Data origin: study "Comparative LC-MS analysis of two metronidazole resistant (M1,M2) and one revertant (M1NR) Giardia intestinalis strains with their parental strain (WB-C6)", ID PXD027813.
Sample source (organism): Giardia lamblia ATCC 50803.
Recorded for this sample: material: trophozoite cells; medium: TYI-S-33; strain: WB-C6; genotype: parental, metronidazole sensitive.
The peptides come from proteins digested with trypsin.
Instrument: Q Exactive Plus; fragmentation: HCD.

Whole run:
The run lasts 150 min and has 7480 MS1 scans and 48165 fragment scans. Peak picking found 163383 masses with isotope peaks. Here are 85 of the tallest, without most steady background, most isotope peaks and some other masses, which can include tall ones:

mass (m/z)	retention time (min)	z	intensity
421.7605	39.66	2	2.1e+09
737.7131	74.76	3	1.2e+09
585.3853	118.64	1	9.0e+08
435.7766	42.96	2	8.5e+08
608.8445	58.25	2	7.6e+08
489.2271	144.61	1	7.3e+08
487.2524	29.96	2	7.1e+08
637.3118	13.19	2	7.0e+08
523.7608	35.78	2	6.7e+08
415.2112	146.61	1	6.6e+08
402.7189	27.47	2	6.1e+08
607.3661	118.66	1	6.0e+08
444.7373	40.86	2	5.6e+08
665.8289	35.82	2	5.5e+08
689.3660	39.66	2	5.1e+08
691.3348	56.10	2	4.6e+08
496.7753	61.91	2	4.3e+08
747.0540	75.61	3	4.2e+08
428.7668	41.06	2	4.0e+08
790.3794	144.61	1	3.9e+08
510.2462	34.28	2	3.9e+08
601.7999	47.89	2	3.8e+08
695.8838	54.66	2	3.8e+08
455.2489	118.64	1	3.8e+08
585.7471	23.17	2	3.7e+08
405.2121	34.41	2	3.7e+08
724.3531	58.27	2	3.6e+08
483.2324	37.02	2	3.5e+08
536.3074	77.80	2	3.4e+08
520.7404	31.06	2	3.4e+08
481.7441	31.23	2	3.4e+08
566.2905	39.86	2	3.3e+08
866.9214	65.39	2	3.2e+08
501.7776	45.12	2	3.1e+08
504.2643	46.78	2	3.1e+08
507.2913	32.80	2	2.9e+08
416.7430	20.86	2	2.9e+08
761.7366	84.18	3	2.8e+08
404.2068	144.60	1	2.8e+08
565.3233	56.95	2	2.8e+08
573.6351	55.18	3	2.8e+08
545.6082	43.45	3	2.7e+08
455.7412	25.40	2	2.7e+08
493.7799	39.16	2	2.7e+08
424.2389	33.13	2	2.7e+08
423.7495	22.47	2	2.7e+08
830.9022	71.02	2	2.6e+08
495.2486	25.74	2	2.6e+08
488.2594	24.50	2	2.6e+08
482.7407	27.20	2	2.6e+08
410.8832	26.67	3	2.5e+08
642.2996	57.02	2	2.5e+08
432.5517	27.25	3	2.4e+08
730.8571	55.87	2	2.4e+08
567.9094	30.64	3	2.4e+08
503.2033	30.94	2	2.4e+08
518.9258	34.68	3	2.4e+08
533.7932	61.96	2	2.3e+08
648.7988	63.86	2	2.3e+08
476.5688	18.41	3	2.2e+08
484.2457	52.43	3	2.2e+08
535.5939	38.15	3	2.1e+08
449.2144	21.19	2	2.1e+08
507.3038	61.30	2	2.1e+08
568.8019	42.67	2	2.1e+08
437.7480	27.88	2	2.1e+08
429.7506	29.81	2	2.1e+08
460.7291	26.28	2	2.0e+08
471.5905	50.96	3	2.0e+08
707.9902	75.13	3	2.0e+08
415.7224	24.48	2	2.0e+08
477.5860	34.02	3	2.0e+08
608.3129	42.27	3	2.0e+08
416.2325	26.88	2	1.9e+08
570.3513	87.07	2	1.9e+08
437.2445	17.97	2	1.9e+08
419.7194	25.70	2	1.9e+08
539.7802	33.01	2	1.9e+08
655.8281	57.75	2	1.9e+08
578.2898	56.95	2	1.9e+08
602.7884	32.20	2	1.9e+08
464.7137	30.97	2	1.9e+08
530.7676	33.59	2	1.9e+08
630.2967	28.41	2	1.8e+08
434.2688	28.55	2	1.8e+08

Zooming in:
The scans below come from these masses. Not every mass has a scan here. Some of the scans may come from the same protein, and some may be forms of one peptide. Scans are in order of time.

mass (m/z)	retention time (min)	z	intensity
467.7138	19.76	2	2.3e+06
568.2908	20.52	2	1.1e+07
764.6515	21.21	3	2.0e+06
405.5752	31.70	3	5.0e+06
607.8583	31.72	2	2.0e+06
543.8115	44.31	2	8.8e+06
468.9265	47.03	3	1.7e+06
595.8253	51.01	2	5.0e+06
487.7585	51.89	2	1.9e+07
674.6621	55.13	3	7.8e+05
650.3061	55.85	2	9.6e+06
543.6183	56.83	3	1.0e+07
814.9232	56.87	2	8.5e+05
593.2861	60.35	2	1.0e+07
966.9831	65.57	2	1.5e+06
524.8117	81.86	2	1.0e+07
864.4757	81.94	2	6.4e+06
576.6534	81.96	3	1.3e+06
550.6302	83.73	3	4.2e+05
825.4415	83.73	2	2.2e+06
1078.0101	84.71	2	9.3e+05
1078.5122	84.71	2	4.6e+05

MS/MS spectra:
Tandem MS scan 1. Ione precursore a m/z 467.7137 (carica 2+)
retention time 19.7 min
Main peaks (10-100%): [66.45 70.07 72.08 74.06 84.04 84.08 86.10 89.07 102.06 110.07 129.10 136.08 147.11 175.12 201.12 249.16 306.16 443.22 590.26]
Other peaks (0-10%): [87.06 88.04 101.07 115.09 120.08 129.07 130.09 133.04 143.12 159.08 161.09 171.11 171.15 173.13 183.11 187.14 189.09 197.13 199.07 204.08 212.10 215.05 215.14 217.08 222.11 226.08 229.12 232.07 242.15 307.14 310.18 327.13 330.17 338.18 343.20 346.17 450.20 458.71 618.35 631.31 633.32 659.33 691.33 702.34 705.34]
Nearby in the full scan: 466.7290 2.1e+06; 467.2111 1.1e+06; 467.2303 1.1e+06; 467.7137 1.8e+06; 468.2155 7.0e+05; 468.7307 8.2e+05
What each peak is: {"y(1)": 175.12, "y(2)": 306.16, "y(3)": 443.22, "y(5)": 691.33, "y(5)^2": 346.17, "b(2)-H2O": 226.08, "b(3)-H2O": 327.13, "a(1)": 102.06, "prec-H2O^2": 458.71, "immonium T": 74.06, "immonium E-H2O": 84.04, "immonium N": 87.06, "immonium H": 110.07, "immonium F": 120.08}
Possible identities:
* ENTFHMR (0.95)
Source protein: Alanine aminotransferase (GL50803_0012150, A8BW60)

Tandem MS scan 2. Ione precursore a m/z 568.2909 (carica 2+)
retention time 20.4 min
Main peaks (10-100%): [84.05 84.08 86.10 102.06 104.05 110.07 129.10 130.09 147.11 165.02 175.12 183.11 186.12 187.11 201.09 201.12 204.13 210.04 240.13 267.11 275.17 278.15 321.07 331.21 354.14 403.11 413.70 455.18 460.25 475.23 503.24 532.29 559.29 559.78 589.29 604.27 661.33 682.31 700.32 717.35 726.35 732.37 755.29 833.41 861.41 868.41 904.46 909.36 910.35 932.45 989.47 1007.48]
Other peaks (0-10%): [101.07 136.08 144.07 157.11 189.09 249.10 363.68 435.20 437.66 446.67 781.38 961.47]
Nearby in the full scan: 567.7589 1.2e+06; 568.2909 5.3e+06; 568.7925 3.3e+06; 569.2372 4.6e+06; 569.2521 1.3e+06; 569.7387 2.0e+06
What each peak is: {"y(1)": 147.11, "y(2)": 204.13, "y(3)": 275.17, "b(4)": 532.29, "b(5)": 661.33, "b(6)": 732.37, "b(7)": 861.41, "b(8)": 932.45, "b(9)": 989.47, "y(1)-H2O": 129.10, "y(1)-NH3": 130.09, "y(2)-H2O": 186.12, "y(2)-NH3": 187.11, "a(7)": 833.41, "a(8)": 904.46, "a(9)": 961.47, "prec-H2O^2": 559.29, "prec-NH3^2": 559.78, "immonium E-H2O": 84.05, "immonium K-NH3": 84.08, "immonium E": 102.06}
Possible identities:
* RFVEEAEAGK (0.99)
Source protein: Alanine aminotransferase (GL50803_0012150, A8BW60)

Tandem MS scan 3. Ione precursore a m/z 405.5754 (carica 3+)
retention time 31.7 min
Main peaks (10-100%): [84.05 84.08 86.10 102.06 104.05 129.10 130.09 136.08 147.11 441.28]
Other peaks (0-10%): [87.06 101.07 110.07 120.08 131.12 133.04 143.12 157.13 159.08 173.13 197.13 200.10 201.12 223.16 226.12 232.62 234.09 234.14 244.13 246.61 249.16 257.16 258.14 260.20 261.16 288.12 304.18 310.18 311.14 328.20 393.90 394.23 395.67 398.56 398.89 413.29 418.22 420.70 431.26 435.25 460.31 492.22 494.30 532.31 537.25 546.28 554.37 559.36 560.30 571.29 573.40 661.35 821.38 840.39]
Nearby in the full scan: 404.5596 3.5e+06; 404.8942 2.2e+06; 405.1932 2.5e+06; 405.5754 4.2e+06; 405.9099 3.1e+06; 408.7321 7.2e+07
What each peak is: {"y(1)": 147.11, "y(2)": 261.16, "y(4)": 431.26, "y(5)": 560.30, "y(6)": 661.35, "b(3)": 328.20, "b(4)": 441.28, "b(5)": 554.37, "y(1)-H2O": 129.10, "y(1)-NH3": 130.09, "y(2)-NH3": 244.13, "a(4)": 413.29, "internal-TEG": 288.12, "immonium E-H2O": 84.05, "immonium K-NH3": 84.08, "immonium L/I": 86.10, "immonium N": 87.06, "immonium Q": 101.07, "immonium E": 102.06}
Possible identities:
* KAQILTEGLNK (0.99)
Source protein: Alanine aminotransferase (GL50803_0012150, A8BW60)

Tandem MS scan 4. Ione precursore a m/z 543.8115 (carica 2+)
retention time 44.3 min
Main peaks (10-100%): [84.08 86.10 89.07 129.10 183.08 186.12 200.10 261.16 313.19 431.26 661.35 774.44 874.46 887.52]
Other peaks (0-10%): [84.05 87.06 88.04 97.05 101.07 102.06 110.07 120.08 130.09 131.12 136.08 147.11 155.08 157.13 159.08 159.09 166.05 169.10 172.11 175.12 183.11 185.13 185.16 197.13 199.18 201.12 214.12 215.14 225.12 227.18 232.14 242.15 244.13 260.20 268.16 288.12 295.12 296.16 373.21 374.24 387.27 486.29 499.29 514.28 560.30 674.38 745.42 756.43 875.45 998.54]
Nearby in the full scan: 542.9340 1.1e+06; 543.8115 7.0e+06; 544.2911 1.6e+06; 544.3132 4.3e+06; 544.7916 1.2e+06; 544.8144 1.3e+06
Compared with scan 3, the neutral mass is about 128.10 Da lighter. Recurring here: that scan's y(1), y(2), y(4), y(5) and y(6). Moved by the same mass: scan 3's b(3) to 200.10 (b(2) here), b(4) to 313.19 (b(3) here).
What each peak is: {"y(1)": 147.11, "y(2)": 261.16, "y(3)": 374.24, "y(4)": 431.26, "y(5)": 560.30, "y(6)": 661.35, "y(7)": 774.44, "y(8)": 887.52, "b(2)": 200.10, "b(3)": 313.19, "y(1)-H2O": 129.10, "y(1)-NH3": 130.09, "y(2)-NH3": 244.13, "y(7)-H2O": 756.43, "y(9)-H2O^2": 499.29, "b(2)-NH3": 183.08, "b(3)-NH3": 296.16, "a(2)": 172.11, "internal-LT-H2O": 197.13, "internal-IL-CO": 199.18, "internal-LT": 215.14, "internal-IL": 227.18, "internal-QI": 242.15, "internal-TEG": 288.12, "immonium E-H2O": 84.05, "immonium K-NH3": 84.08, "immonium L/I": 86.10, "immonium N": 87.06, "immonium Q": 101.07, "immonium E": 102.06}
Possible identities:
* AQILTEGLNK (0.99)
Source protein: Alanine aminotransferase (GL50803_0012150, A8BW60)

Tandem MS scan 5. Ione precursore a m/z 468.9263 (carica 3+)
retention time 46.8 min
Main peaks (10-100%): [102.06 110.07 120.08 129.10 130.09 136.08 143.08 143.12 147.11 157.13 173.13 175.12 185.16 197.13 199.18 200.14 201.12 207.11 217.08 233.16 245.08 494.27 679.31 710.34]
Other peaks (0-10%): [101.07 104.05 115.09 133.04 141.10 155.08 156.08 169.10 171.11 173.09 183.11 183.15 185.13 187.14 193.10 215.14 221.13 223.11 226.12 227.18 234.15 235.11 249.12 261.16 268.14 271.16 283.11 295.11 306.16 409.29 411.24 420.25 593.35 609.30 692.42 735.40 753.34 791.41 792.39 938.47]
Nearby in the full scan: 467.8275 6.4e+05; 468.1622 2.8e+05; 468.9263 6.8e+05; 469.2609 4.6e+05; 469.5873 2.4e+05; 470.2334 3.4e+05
What each peak is: {"y(1)": 147.11, "y(2)": 234.15, "y(4)": 420.25, "y(7)": 791.41, "y(8)": 938.47, "y(1)-H2O": 129.10, "y(1)-NH3": 130.09, "b(2)-NH3": 169.10, "internal-GPA": 226.12, "immonium H": 110.07, "immonium F": 120.08}
Possible identities:
* KGPALFSFHSVSK (0.90)
Source protein: Alanine aminotransferase (GL50803_0012150, A8BW60)

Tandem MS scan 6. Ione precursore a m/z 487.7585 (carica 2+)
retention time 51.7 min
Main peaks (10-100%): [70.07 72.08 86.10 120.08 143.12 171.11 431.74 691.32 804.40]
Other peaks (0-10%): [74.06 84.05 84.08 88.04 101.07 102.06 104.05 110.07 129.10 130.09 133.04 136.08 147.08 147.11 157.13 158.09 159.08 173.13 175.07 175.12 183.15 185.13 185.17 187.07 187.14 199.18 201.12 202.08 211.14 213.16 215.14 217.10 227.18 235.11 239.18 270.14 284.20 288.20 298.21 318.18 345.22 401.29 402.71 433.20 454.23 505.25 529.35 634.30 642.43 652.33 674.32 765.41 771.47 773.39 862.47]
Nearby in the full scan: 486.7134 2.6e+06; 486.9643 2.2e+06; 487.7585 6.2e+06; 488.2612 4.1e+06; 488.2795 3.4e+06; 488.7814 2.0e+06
What each peak is: {"y(1)": 175.12, "y(2)": 288.20, "y(3)": 345.22, "y(4)": 505.25, "y(5)": 634.30, "y(6)": 691.32, "y(7)": 804.40, "y(7)^2": 402.71, "b(2)": 171.11, "b(3)": 284.20, "y(1)-NH3": 158.09, "a(2)": 143.12, "internal-GE-CO": 159.08, "internal-GE": 187.07, "internal-LL-CO": 199.18, "internal-LL": 227.18, "immonium E-H2O": 84.05, "immonium L/I": 86.10, "immonium E": 102.06, "immonium C(cam)": 133.04}
Possible identities:
* GLLGEC(cam)GLR (0.99)
Source protein: Alanine aminotransferase (GL50803_0012150, A8BW60)

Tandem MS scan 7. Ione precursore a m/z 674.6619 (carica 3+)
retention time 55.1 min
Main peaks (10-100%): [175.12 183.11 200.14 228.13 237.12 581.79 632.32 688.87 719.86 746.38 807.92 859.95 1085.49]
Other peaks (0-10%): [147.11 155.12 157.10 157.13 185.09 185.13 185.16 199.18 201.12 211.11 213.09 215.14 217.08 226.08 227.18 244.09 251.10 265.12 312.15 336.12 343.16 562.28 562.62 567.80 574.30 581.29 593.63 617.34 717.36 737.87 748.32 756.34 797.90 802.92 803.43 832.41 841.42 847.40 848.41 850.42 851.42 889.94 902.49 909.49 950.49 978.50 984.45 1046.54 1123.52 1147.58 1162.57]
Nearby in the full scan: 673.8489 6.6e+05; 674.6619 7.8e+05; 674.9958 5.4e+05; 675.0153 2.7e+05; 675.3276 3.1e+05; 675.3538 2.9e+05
What each peak is: {"y(1)": 175.12, "y(8)": 909.49, "y(9)": 1046.54, "y(10)": 1147.58, "y(10)^2": 574.30, "y(13)^2": 719.86, "y(15)^2": 797.90, "y(16)^2": 841.42, "y(17)^2": 889.94, "y(17)^3": 593.63, "b(2)": 244.09, "y(16)-H2O^2": 832.41, "b(2)-H2O": 226.08}
Possible identities:
* ENPSGVGAYTHSQGYLSVR (0.90)
Source protein: Alanine aminotransferase (GL50803_0012150, A8BW60)

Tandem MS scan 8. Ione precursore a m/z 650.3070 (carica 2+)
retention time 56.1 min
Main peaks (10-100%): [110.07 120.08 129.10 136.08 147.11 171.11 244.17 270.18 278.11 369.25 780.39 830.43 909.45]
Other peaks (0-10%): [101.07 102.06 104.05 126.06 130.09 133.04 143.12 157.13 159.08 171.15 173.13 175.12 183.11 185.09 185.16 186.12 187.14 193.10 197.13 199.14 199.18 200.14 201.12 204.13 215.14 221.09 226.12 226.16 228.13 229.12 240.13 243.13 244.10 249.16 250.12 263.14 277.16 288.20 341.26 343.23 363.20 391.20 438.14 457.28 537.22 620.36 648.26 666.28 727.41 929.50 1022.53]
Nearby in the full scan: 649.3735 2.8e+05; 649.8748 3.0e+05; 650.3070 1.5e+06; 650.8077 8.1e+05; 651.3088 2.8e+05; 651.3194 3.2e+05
What each peak is: {"y(1)": 147.11, "y(2)": 244.17, "y(3)": 343.23, "y(4)": 457.28, "b(3)": 278.11, "b(4)": 391.20, "y(1)-H2O": 129.10, "y(1)-NH3": 130.09, "y(2)-H2O": 226.16, "a(3)": 250.12, "a(4)": 363.20, "internal-C(cam)YN": 438.14, "immonium E": 102.06, "immonium C(cam)": 133.04, "immonium Y": 136.08}
Possible identities:
* GGYLEC(cam)YNVPK (0.99)
Source protein: Alanine aminotransferase (GL50803_0012150, A8BW60)

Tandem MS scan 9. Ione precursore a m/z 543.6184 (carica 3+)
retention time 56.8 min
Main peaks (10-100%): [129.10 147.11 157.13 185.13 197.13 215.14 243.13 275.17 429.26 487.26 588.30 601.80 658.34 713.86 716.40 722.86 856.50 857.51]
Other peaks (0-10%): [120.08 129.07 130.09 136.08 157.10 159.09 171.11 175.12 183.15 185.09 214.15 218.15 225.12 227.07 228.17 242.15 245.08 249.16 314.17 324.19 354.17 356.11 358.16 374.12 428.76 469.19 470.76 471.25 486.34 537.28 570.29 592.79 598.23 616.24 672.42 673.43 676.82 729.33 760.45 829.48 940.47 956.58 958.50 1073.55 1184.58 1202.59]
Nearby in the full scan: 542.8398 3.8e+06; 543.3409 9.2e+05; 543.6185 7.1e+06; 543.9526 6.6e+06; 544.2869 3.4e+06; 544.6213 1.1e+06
What each peak is: {"y(1)": 147.11, "y(2)": 218.15, "y(3)": 275.17, "y(5)": 487.26, "y(6)": 588.30, "y(7)": 716.40, "y(8)": 829.48, "y(10)": 1073.55, "y(10)^2": 537.28, "y(11)": 1202.59, "y(11)^2": 601.80, "y(12)^2": 658.34, "y(13)^2": 722.86, "b(2)": 185.13, "b(3)": 314.17, "y(1)-H2O": 129.10, "y(1)-NH3": 130.09, "y(6)-H2O": 570.29, "y(9)-H2O^2": 470.76, "y(9)-NH3^2": 471.25, "y(11)-H2O": 1184.58, "y(11)-H2O^2": 592.79, "y(13)-H2O^2": 713.86, "a(2)": 157.13, "internal-GA": 129.07, "internal-IE-CO": 215.14, "internal-IE-H2O": 225.12, "internal-ED-H2O": 227.07, "internal-IE": 243.13, "internal-ED": 245.08, "internal-EDE-H2O": 356.11, "internal-IED": 358.16, "internal-EDE": 374.12}
Possible identities:
* AIEIEDELKTPDGAK (0.99)
Source protein: Alanine aminotransferase (GL50803_0012150, A8BW60)

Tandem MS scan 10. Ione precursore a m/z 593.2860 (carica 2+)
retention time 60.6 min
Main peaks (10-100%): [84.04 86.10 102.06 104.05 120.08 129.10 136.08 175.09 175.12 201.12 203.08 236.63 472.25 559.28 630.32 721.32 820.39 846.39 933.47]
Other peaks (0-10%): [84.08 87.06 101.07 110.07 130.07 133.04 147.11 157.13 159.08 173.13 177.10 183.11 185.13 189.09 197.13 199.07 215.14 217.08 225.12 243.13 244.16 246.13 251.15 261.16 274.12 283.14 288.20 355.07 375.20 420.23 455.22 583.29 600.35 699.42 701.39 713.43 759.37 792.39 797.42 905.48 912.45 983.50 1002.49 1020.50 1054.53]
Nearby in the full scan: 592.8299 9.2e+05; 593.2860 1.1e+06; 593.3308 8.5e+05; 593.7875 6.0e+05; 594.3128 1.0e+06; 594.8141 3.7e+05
What each peak is: {"y(1)": 147.11, "y(3)": 420.23, "y(4)": 583.29, "y(6)": 797.42, "y(7)": 912.45, "y(9)": 1054.53, "b(2)": 203.08, "b(3)": 274.12, "y(1)-H2O": 129.10, "a(2)": 175.09, "a(3)": 246.13, "immonium K-NH3": 84.08, "immonium L/I": 86.10, "immonium M": 104.05, "immonium C(cam)": 133.04, "immonium Y": 136.08}
Possible identities:
* MAADTLYC(cam)LK (0.99)
Source protein: Alanine aminotransferase (GL50803_0012150, A8BW60)

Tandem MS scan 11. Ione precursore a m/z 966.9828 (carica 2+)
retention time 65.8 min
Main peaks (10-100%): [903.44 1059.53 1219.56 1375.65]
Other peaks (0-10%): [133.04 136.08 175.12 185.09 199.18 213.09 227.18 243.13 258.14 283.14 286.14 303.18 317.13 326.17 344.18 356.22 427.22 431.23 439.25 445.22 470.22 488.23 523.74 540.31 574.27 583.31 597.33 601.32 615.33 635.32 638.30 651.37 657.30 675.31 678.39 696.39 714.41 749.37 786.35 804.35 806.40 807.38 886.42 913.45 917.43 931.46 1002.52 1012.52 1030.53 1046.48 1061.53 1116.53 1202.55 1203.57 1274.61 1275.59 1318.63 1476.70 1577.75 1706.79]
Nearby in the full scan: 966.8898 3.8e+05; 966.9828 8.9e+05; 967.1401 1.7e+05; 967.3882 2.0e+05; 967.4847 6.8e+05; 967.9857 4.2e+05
What each peak is: {"y(1)": 175.12, "y(2)": 303.18, "y(3)": 431.23, "y(5)": 635.32, "y(6)": 749.37, "y(7)": 806.40, "y(8)": 903.44, "y(9)": 1002.52, "y(10)": 1059.53, "y(11)": 1219.56, "y(12)": 1318.63, "y(13)": 1375.65, "y(14)": 1476.70, "y(15)": 1577.75, "y(16)": 1706.79, "b(2)": 227.18, "b(3)": 356.22, "b(6)": 615.33, "b(7)": 714.41, "b(9)": 931.46, "b(10)": 1030.53, "y(8)-NH3": 886.42, "y(11)-NH3": 1202.55, "b(4)-H2O": 439.25, "b(5)-H2O": 540.31, "b(6)-H2O": 597.33, "b(7)-H2O": 696.39, "b(9)-H2O": 913.45, "b(10)-H2O": 1012.52, "a(2)": 199.18, "internal-LE": 243.13, "internal-TGV": 258.14, "internal-GVC(cam)": 317.13, "internal-LET-H2O": 326.17, "internal-LET": 344.18, "immonium C(cam)": 133.04}
Possible identities:
* LLETTGVC(cam)GVPGNGFQQR (0.99)
Source protein: Alanine aminotransferase (GL50803_0012150, A8BW60)

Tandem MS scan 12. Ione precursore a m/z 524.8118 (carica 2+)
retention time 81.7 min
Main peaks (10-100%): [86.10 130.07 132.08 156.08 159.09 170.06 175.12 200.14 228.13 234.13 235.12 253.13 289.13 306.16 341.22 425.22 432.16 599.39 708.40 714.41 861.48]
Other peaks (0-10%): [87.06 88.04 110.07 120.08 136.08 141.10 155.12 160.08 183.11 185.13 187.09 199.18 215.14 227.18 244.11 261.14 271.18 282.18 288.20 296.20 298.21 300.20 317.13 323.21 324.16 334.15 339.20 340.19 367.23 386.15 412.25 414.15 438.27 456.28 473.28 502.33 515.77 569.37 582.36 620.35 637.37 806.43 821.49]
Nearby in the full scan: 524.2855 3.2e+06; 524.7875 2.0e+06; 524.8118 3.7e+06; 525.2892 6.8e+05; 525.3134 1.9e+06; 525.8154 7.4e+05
What each peak is: {"y(1)": 156.08, "y(2)": 253.13, "y(4)": 425.22, "y(6)": 637.37, "y(7)": 708.40, "y(8)": 821.49, "b(2)": 228.13, "b(3)": 341.22, "b(4)": 412.25, "y(2)-H2O": 235.12, "b(3)-H2O": 323.21, "a(1)": 87.06, "a(2)": 200.14, "internal-LA": 185.13, "internal-LL-CO": 199.18, "internal-LL": 227.18, "internal-LLA": 298.21, "immonium L/I": 86.10, "immonium H": 110.07}
Possible identities:
* NLLALVTAPH (0.50)
* NLIALVTAPH (0.50)
I/L variants: identical fragment masses.
Source protein: Alanine aminotransferase (GL50803_0012150, A8BW60)

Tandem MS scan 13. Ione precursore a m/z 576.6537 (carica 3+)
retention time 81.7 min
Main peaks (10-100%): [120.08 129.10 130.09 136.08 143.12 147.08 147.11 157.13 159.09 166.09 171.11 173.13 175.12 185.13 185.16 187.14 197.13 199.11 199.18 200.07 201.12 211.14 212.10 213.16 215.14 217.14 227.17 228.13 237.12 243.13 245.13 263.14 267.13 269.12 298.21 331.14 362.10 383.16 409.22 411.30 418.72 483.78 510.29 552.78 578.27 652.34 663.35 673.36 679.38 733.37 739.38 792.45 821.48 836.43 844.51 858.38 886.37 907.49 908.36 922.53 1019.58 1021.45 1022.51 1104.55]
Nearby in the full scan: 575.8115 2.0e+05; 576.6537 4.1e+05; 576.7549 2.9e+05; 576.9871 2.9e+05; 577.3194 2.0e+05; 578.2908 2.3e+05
What each peak is: {"y(1)": 175.12, "y(3)": 409.22, "y(6)": 652.34, "y(7)": 739.38, "y(8)": 836.43, "y(8)^2": 418.72, "y(11)": 1104.55, "y(11)^2": 552.78, "b(2)": 185.13, "b(3)": 298.21, "b(4)": 411.30, "a(2)": 157.13, "internal-NPG": 269.12, "internal-NPGN": 383.16, "immonium F": 120.08}
Possible identities:
* ALILVNPGNPSGSVFSR (0.99)
Source protein: Alanine aminotransferase (GL50803_0012150, A8BW60)

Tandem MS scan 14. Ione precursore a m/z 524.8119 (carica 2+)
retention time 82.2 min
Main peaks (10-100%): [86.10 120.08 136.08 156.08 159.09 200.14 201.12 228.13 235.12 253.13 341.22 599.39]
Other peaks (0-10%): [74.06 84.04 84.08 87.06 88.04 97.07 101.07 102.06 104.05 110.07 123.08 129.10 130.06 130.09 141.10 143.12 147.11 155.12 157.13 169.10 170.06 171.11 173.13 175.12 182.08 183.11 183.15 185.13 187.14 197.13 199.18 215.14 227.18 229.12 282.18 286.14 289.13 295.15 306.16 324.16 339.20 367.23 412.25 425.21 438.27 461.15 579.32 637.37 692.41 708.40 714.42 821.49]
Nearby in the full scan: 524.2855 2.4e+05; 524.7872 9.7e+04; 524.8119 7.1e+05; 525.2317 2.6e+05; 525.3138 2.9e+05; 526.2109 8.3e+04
What each peak is: {"y(1)": 156.08, "y(2)": 253.13, "y(3)": 324.16, "y(4)": 425.21, "y(6)": 637.37, "y(7)": 708.40, "y(8)": 821.49, "b(2)": 228.13, "b(3)": 341.22, "b(4)": 412.25, "y(2)-H2O": 235.12, "a(1)": 87.06, "a(2)": 200.14, "internal-AP-CO": 141.10, "internal-LA-CO": 157.13, "internal-AP": 169.10, "internal-VT-CO": 173.13, "internal-VT-H2O": 183.11, "internal-LA": 185.13, "internal-LL-CO": 199.18, "internal-VT": 201.12, "internal-LL": 227.18, "immonium T": 74.06, "immonium L/I": 86.10, "immonium H": 110.07}
Possible identities:
* NLLALVTAPH (0.50)
* NLIALVTAPH (0.50)
I/L variants: identical fragment masses.
Source protein: Alanine aminotransferase (GL50803_0012150, A8BW60)

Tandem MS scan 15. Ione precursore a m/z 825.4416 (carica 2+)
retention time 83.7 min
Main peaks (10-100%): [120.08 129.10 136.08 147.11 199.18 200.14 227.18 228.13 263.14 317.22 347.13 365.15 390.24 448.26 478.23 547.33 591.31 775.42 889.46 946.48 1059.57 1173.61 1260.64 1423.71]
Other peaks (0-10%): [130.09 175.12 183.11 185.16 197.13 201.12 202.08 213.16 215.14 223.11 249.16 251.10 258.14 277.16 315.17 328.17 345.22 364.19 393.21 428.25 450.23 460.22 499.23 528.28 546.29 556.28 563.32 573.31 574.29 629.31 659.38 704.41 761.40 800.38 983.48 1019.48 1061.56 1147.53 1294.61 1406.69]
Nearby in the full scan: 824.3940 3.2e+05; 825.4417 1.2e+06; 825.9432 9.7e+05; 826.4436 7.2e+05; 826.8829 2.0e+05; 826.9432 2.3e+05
What each peak is: {"y(1)": 147.11, "y(3)": 317.22, "y(4)": 448.26, "y(5)": 547.33, "y(7)": 775.42, "y(8)": 889.46, "y(9)": 946.48, "y(10)": 1059.57, "y(11)": 1173.61, "y(12)": 1260.64, "y(13)": 1423.71, "b(2)": 227.18, "b(3)": 390.24, "b(5)": 591.31, "y(1)-H2O": 129.10, "y(1)-NH3": 130.09, "y(13)-NH3": 1406.69, "b(5)-H2O": 573.31, "b(5)-NH3": 574.29, "a(2)": 199.18, "a(5)": 563.32, "internal-NI-CO": 200.14, "internal-SN": 202.08, "internal-YS-CO": 223.11, "internal-NI": 228.13, "internal-IY-CO": 249.16, "internal-YS": 251.10, "internal-IY": 277.16, "internal-SNI": 315.17, "internal-PMV": 328.17, "internal-YSN-H2O": 347.13, "internal-IYS": 364.19, "internal-YSN": 365.15, "internal-IYSN": 478.23, "internal-PMVMGL": 629.31, "immonium Y": 136.08}
Possible identities:
* IIYSNIGNPMVMGLK (0.99)
Source protein: Alanine aminotransferase (GL50803_0012150, A8BW60)

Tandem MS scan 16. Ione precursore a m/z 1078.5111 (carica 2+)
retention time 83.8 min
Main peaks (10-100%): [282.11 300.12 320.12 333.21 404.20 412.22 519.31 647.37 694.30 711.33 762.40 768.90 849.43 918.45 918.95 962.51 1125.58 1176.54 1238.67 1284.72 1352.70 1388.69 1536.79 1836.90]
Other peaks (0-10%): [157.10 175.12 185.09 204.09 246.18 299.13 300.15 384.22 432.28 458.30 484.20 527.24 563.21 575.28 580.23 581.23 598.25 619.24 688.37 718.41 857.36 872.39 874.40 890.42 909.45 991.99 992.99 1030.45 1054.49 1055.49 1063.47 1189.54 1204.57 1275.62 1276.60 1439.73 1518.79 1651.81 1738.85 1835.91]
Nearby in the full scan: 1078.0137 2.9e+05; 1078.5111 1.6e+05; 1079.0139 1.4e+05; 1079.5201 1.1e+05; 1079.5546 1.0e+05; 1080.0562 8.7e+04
What each peak is: {"y(2)": 246.18, "y(3)": 333.21, "y(4)": 432.28, "y(5)": 519.31, "y(7)": 647.37, "y(8)": 762.40, "y(9)": 849.43, "y(10)": 962.51, "y(11)": 1125.58, "y(12)": 1238.67, "y(13)": 1352.70, "y(14)": 1439.73, "y(15)": 1536.79, "y(15)^2": 768.90, "y(16)": 1651.81, "y(17)": 1738.85, "y(18)": 1835.91, "y(18)^2": 918.45, "y(19)^2": 991.99, "b(3)": 320.12, "b(6)": 619.24, "b(10)": 1030.45, "y(15)-H2O": 1518.79, "y(18)-H2O^2": 909.45, "internal-PS-CO": 157.10, "internal-PS": 185.09, "internal-PSD-H2O": 282.11, "internal-PSN": 299.13, "internal-PSD": 300.12, "internal-PSNI": 412.22, "internal-PSDPS": 484.20, "internal-PSNIY": 575.28, "internal-PSDPSN": 598.25, "internal-PSNIYL": 688.37, "y(18)^2 13C": 918.95, "y(18) 13C": 1836.90}
Possible identities:
* DGFPSDPSNIYLSDGASVSVK via the M+1 peak (0.99)
Source protein: Alanine aminotransferase (GL50803_0012150, A8BW60)

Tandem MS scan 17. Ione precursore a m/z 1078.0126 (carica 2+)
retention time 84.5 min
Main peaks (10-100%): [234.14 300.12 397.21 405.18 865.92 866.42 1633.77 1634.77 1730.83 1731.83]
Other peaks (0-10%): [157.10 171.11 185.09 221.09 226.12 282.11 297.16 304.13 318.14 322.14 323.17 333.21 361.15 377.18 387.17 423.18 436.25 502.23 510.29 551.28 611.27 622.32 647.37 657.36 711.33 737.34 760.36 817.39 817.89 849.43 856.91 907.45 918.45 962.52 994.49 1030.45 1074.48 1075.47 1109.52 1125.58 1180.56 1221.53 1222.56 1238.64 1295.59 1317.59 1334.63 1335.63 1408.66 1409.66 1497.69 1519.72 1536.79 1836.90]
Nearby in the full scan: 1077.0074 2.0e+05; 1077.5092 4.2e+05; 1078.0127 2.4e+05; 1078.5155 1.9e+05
What each peak is: {"y(3)": 333.21, "y(7)": 647.37, "y(9)": 849.43, "y(10)": 962.52, "y(11)": 1125.58, "y(15)": 1536.79, "y(18)^2": 918.45, "b(10)": 1030.45, "y(16)-NH3^2": 817.89}
Possible identities:
* DGFPSDPSNIYLSDGASVSVK (0.90)
Source protein: Alanine aminotransferase (GL50803_0012150, A8BW60)

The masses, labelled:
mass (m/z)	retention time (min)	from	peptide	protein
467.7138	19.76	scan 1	ENTFHMR	Alanine aminotransferase (A8BW60)
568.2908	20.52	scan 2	RFVEEAEAGK	Alanine aminotransferase (A8BW60)
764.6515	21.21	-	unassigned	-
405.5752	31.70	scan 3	KAQILTEGLNK	Alanine aminotransferase (A8BW60)
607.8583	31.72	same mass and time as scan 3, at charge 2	KAQILTEGLNK	Alanine aminotransferase (A8BW60)
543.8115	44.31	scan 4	AQILTEGLNK	Alanine aminotransferase (A8BW60)
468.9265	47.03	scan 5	KGPALFSFHSVSK	Alanine aminotransferase (A8BW60)
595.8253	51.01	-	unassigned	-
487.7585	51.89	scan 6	GLLGEC(cam)GLR	Alanine aminotransferase (A8BW60)
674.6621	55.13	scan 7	ENPSGVGAYTHSQGYLSVR	Alanine aminotransferase (A8BW60)
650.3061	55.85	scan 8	GGYLEC(cam)YNVPK	Alanine aminotransferase (A8BW60)
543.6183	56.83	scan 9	AIEIEDELKTPDGAK	Alanine aminotransferase (A8BW60)
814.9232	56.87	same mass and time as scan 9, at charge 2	AIEIEDELKTPDGAK	Alanine aminotransferase (A8BW60)
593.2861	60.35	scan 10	MAADTLYC(cam)LK	Alanine aminotransferase (A8BW60)
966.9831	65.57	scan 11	LLETTGVC(cam)GVPGNGFQQR	Alanine aminotransferase (A8BW60)
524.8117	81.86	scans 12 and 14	NLLALVTAPH (I or L uncertain)	Alanine aminotransferase (A8BW60)
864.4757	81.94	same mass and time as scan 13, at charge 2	ALILVNPGNPSGSVFSR	Alanine aminotransferase (A8BW60)
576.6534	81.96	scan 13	ALILVNPGNPSGSVFSR	Alanine aminotransferase (A8BW60)
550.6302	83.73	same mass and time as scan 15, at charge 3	IIYSNIGNPMVMGLK	Alanine aminotransferase (A8BW60)
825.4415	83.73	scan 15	IIYSNIGNPMVMGLK	Alanine aminotransferase (A8BW60)
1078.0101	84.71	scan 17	DGFPSDPSNIYLSDGASVSVK	Alanine aminotransferase (A8BW60)
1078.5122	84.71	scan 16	DGFPSDPSNIYLSDGASVSVK via the M+1 peak	Alanine aminotransferase (A8BW60)

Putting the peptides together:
- Scans 1, 2, 3, 4, 5, 6, 7, 8, 9, 10, 11, 12, 13, 14, 15, 16 and 17: 15 peptides of Alanine aminotransferase (GL50803_0012150, A8BW60). These scans cover residues 31-45, 52-66, 73-82, 111-129, 140-160, 232-248, 304-336, 387-397 and 421-465 of its 521 residues.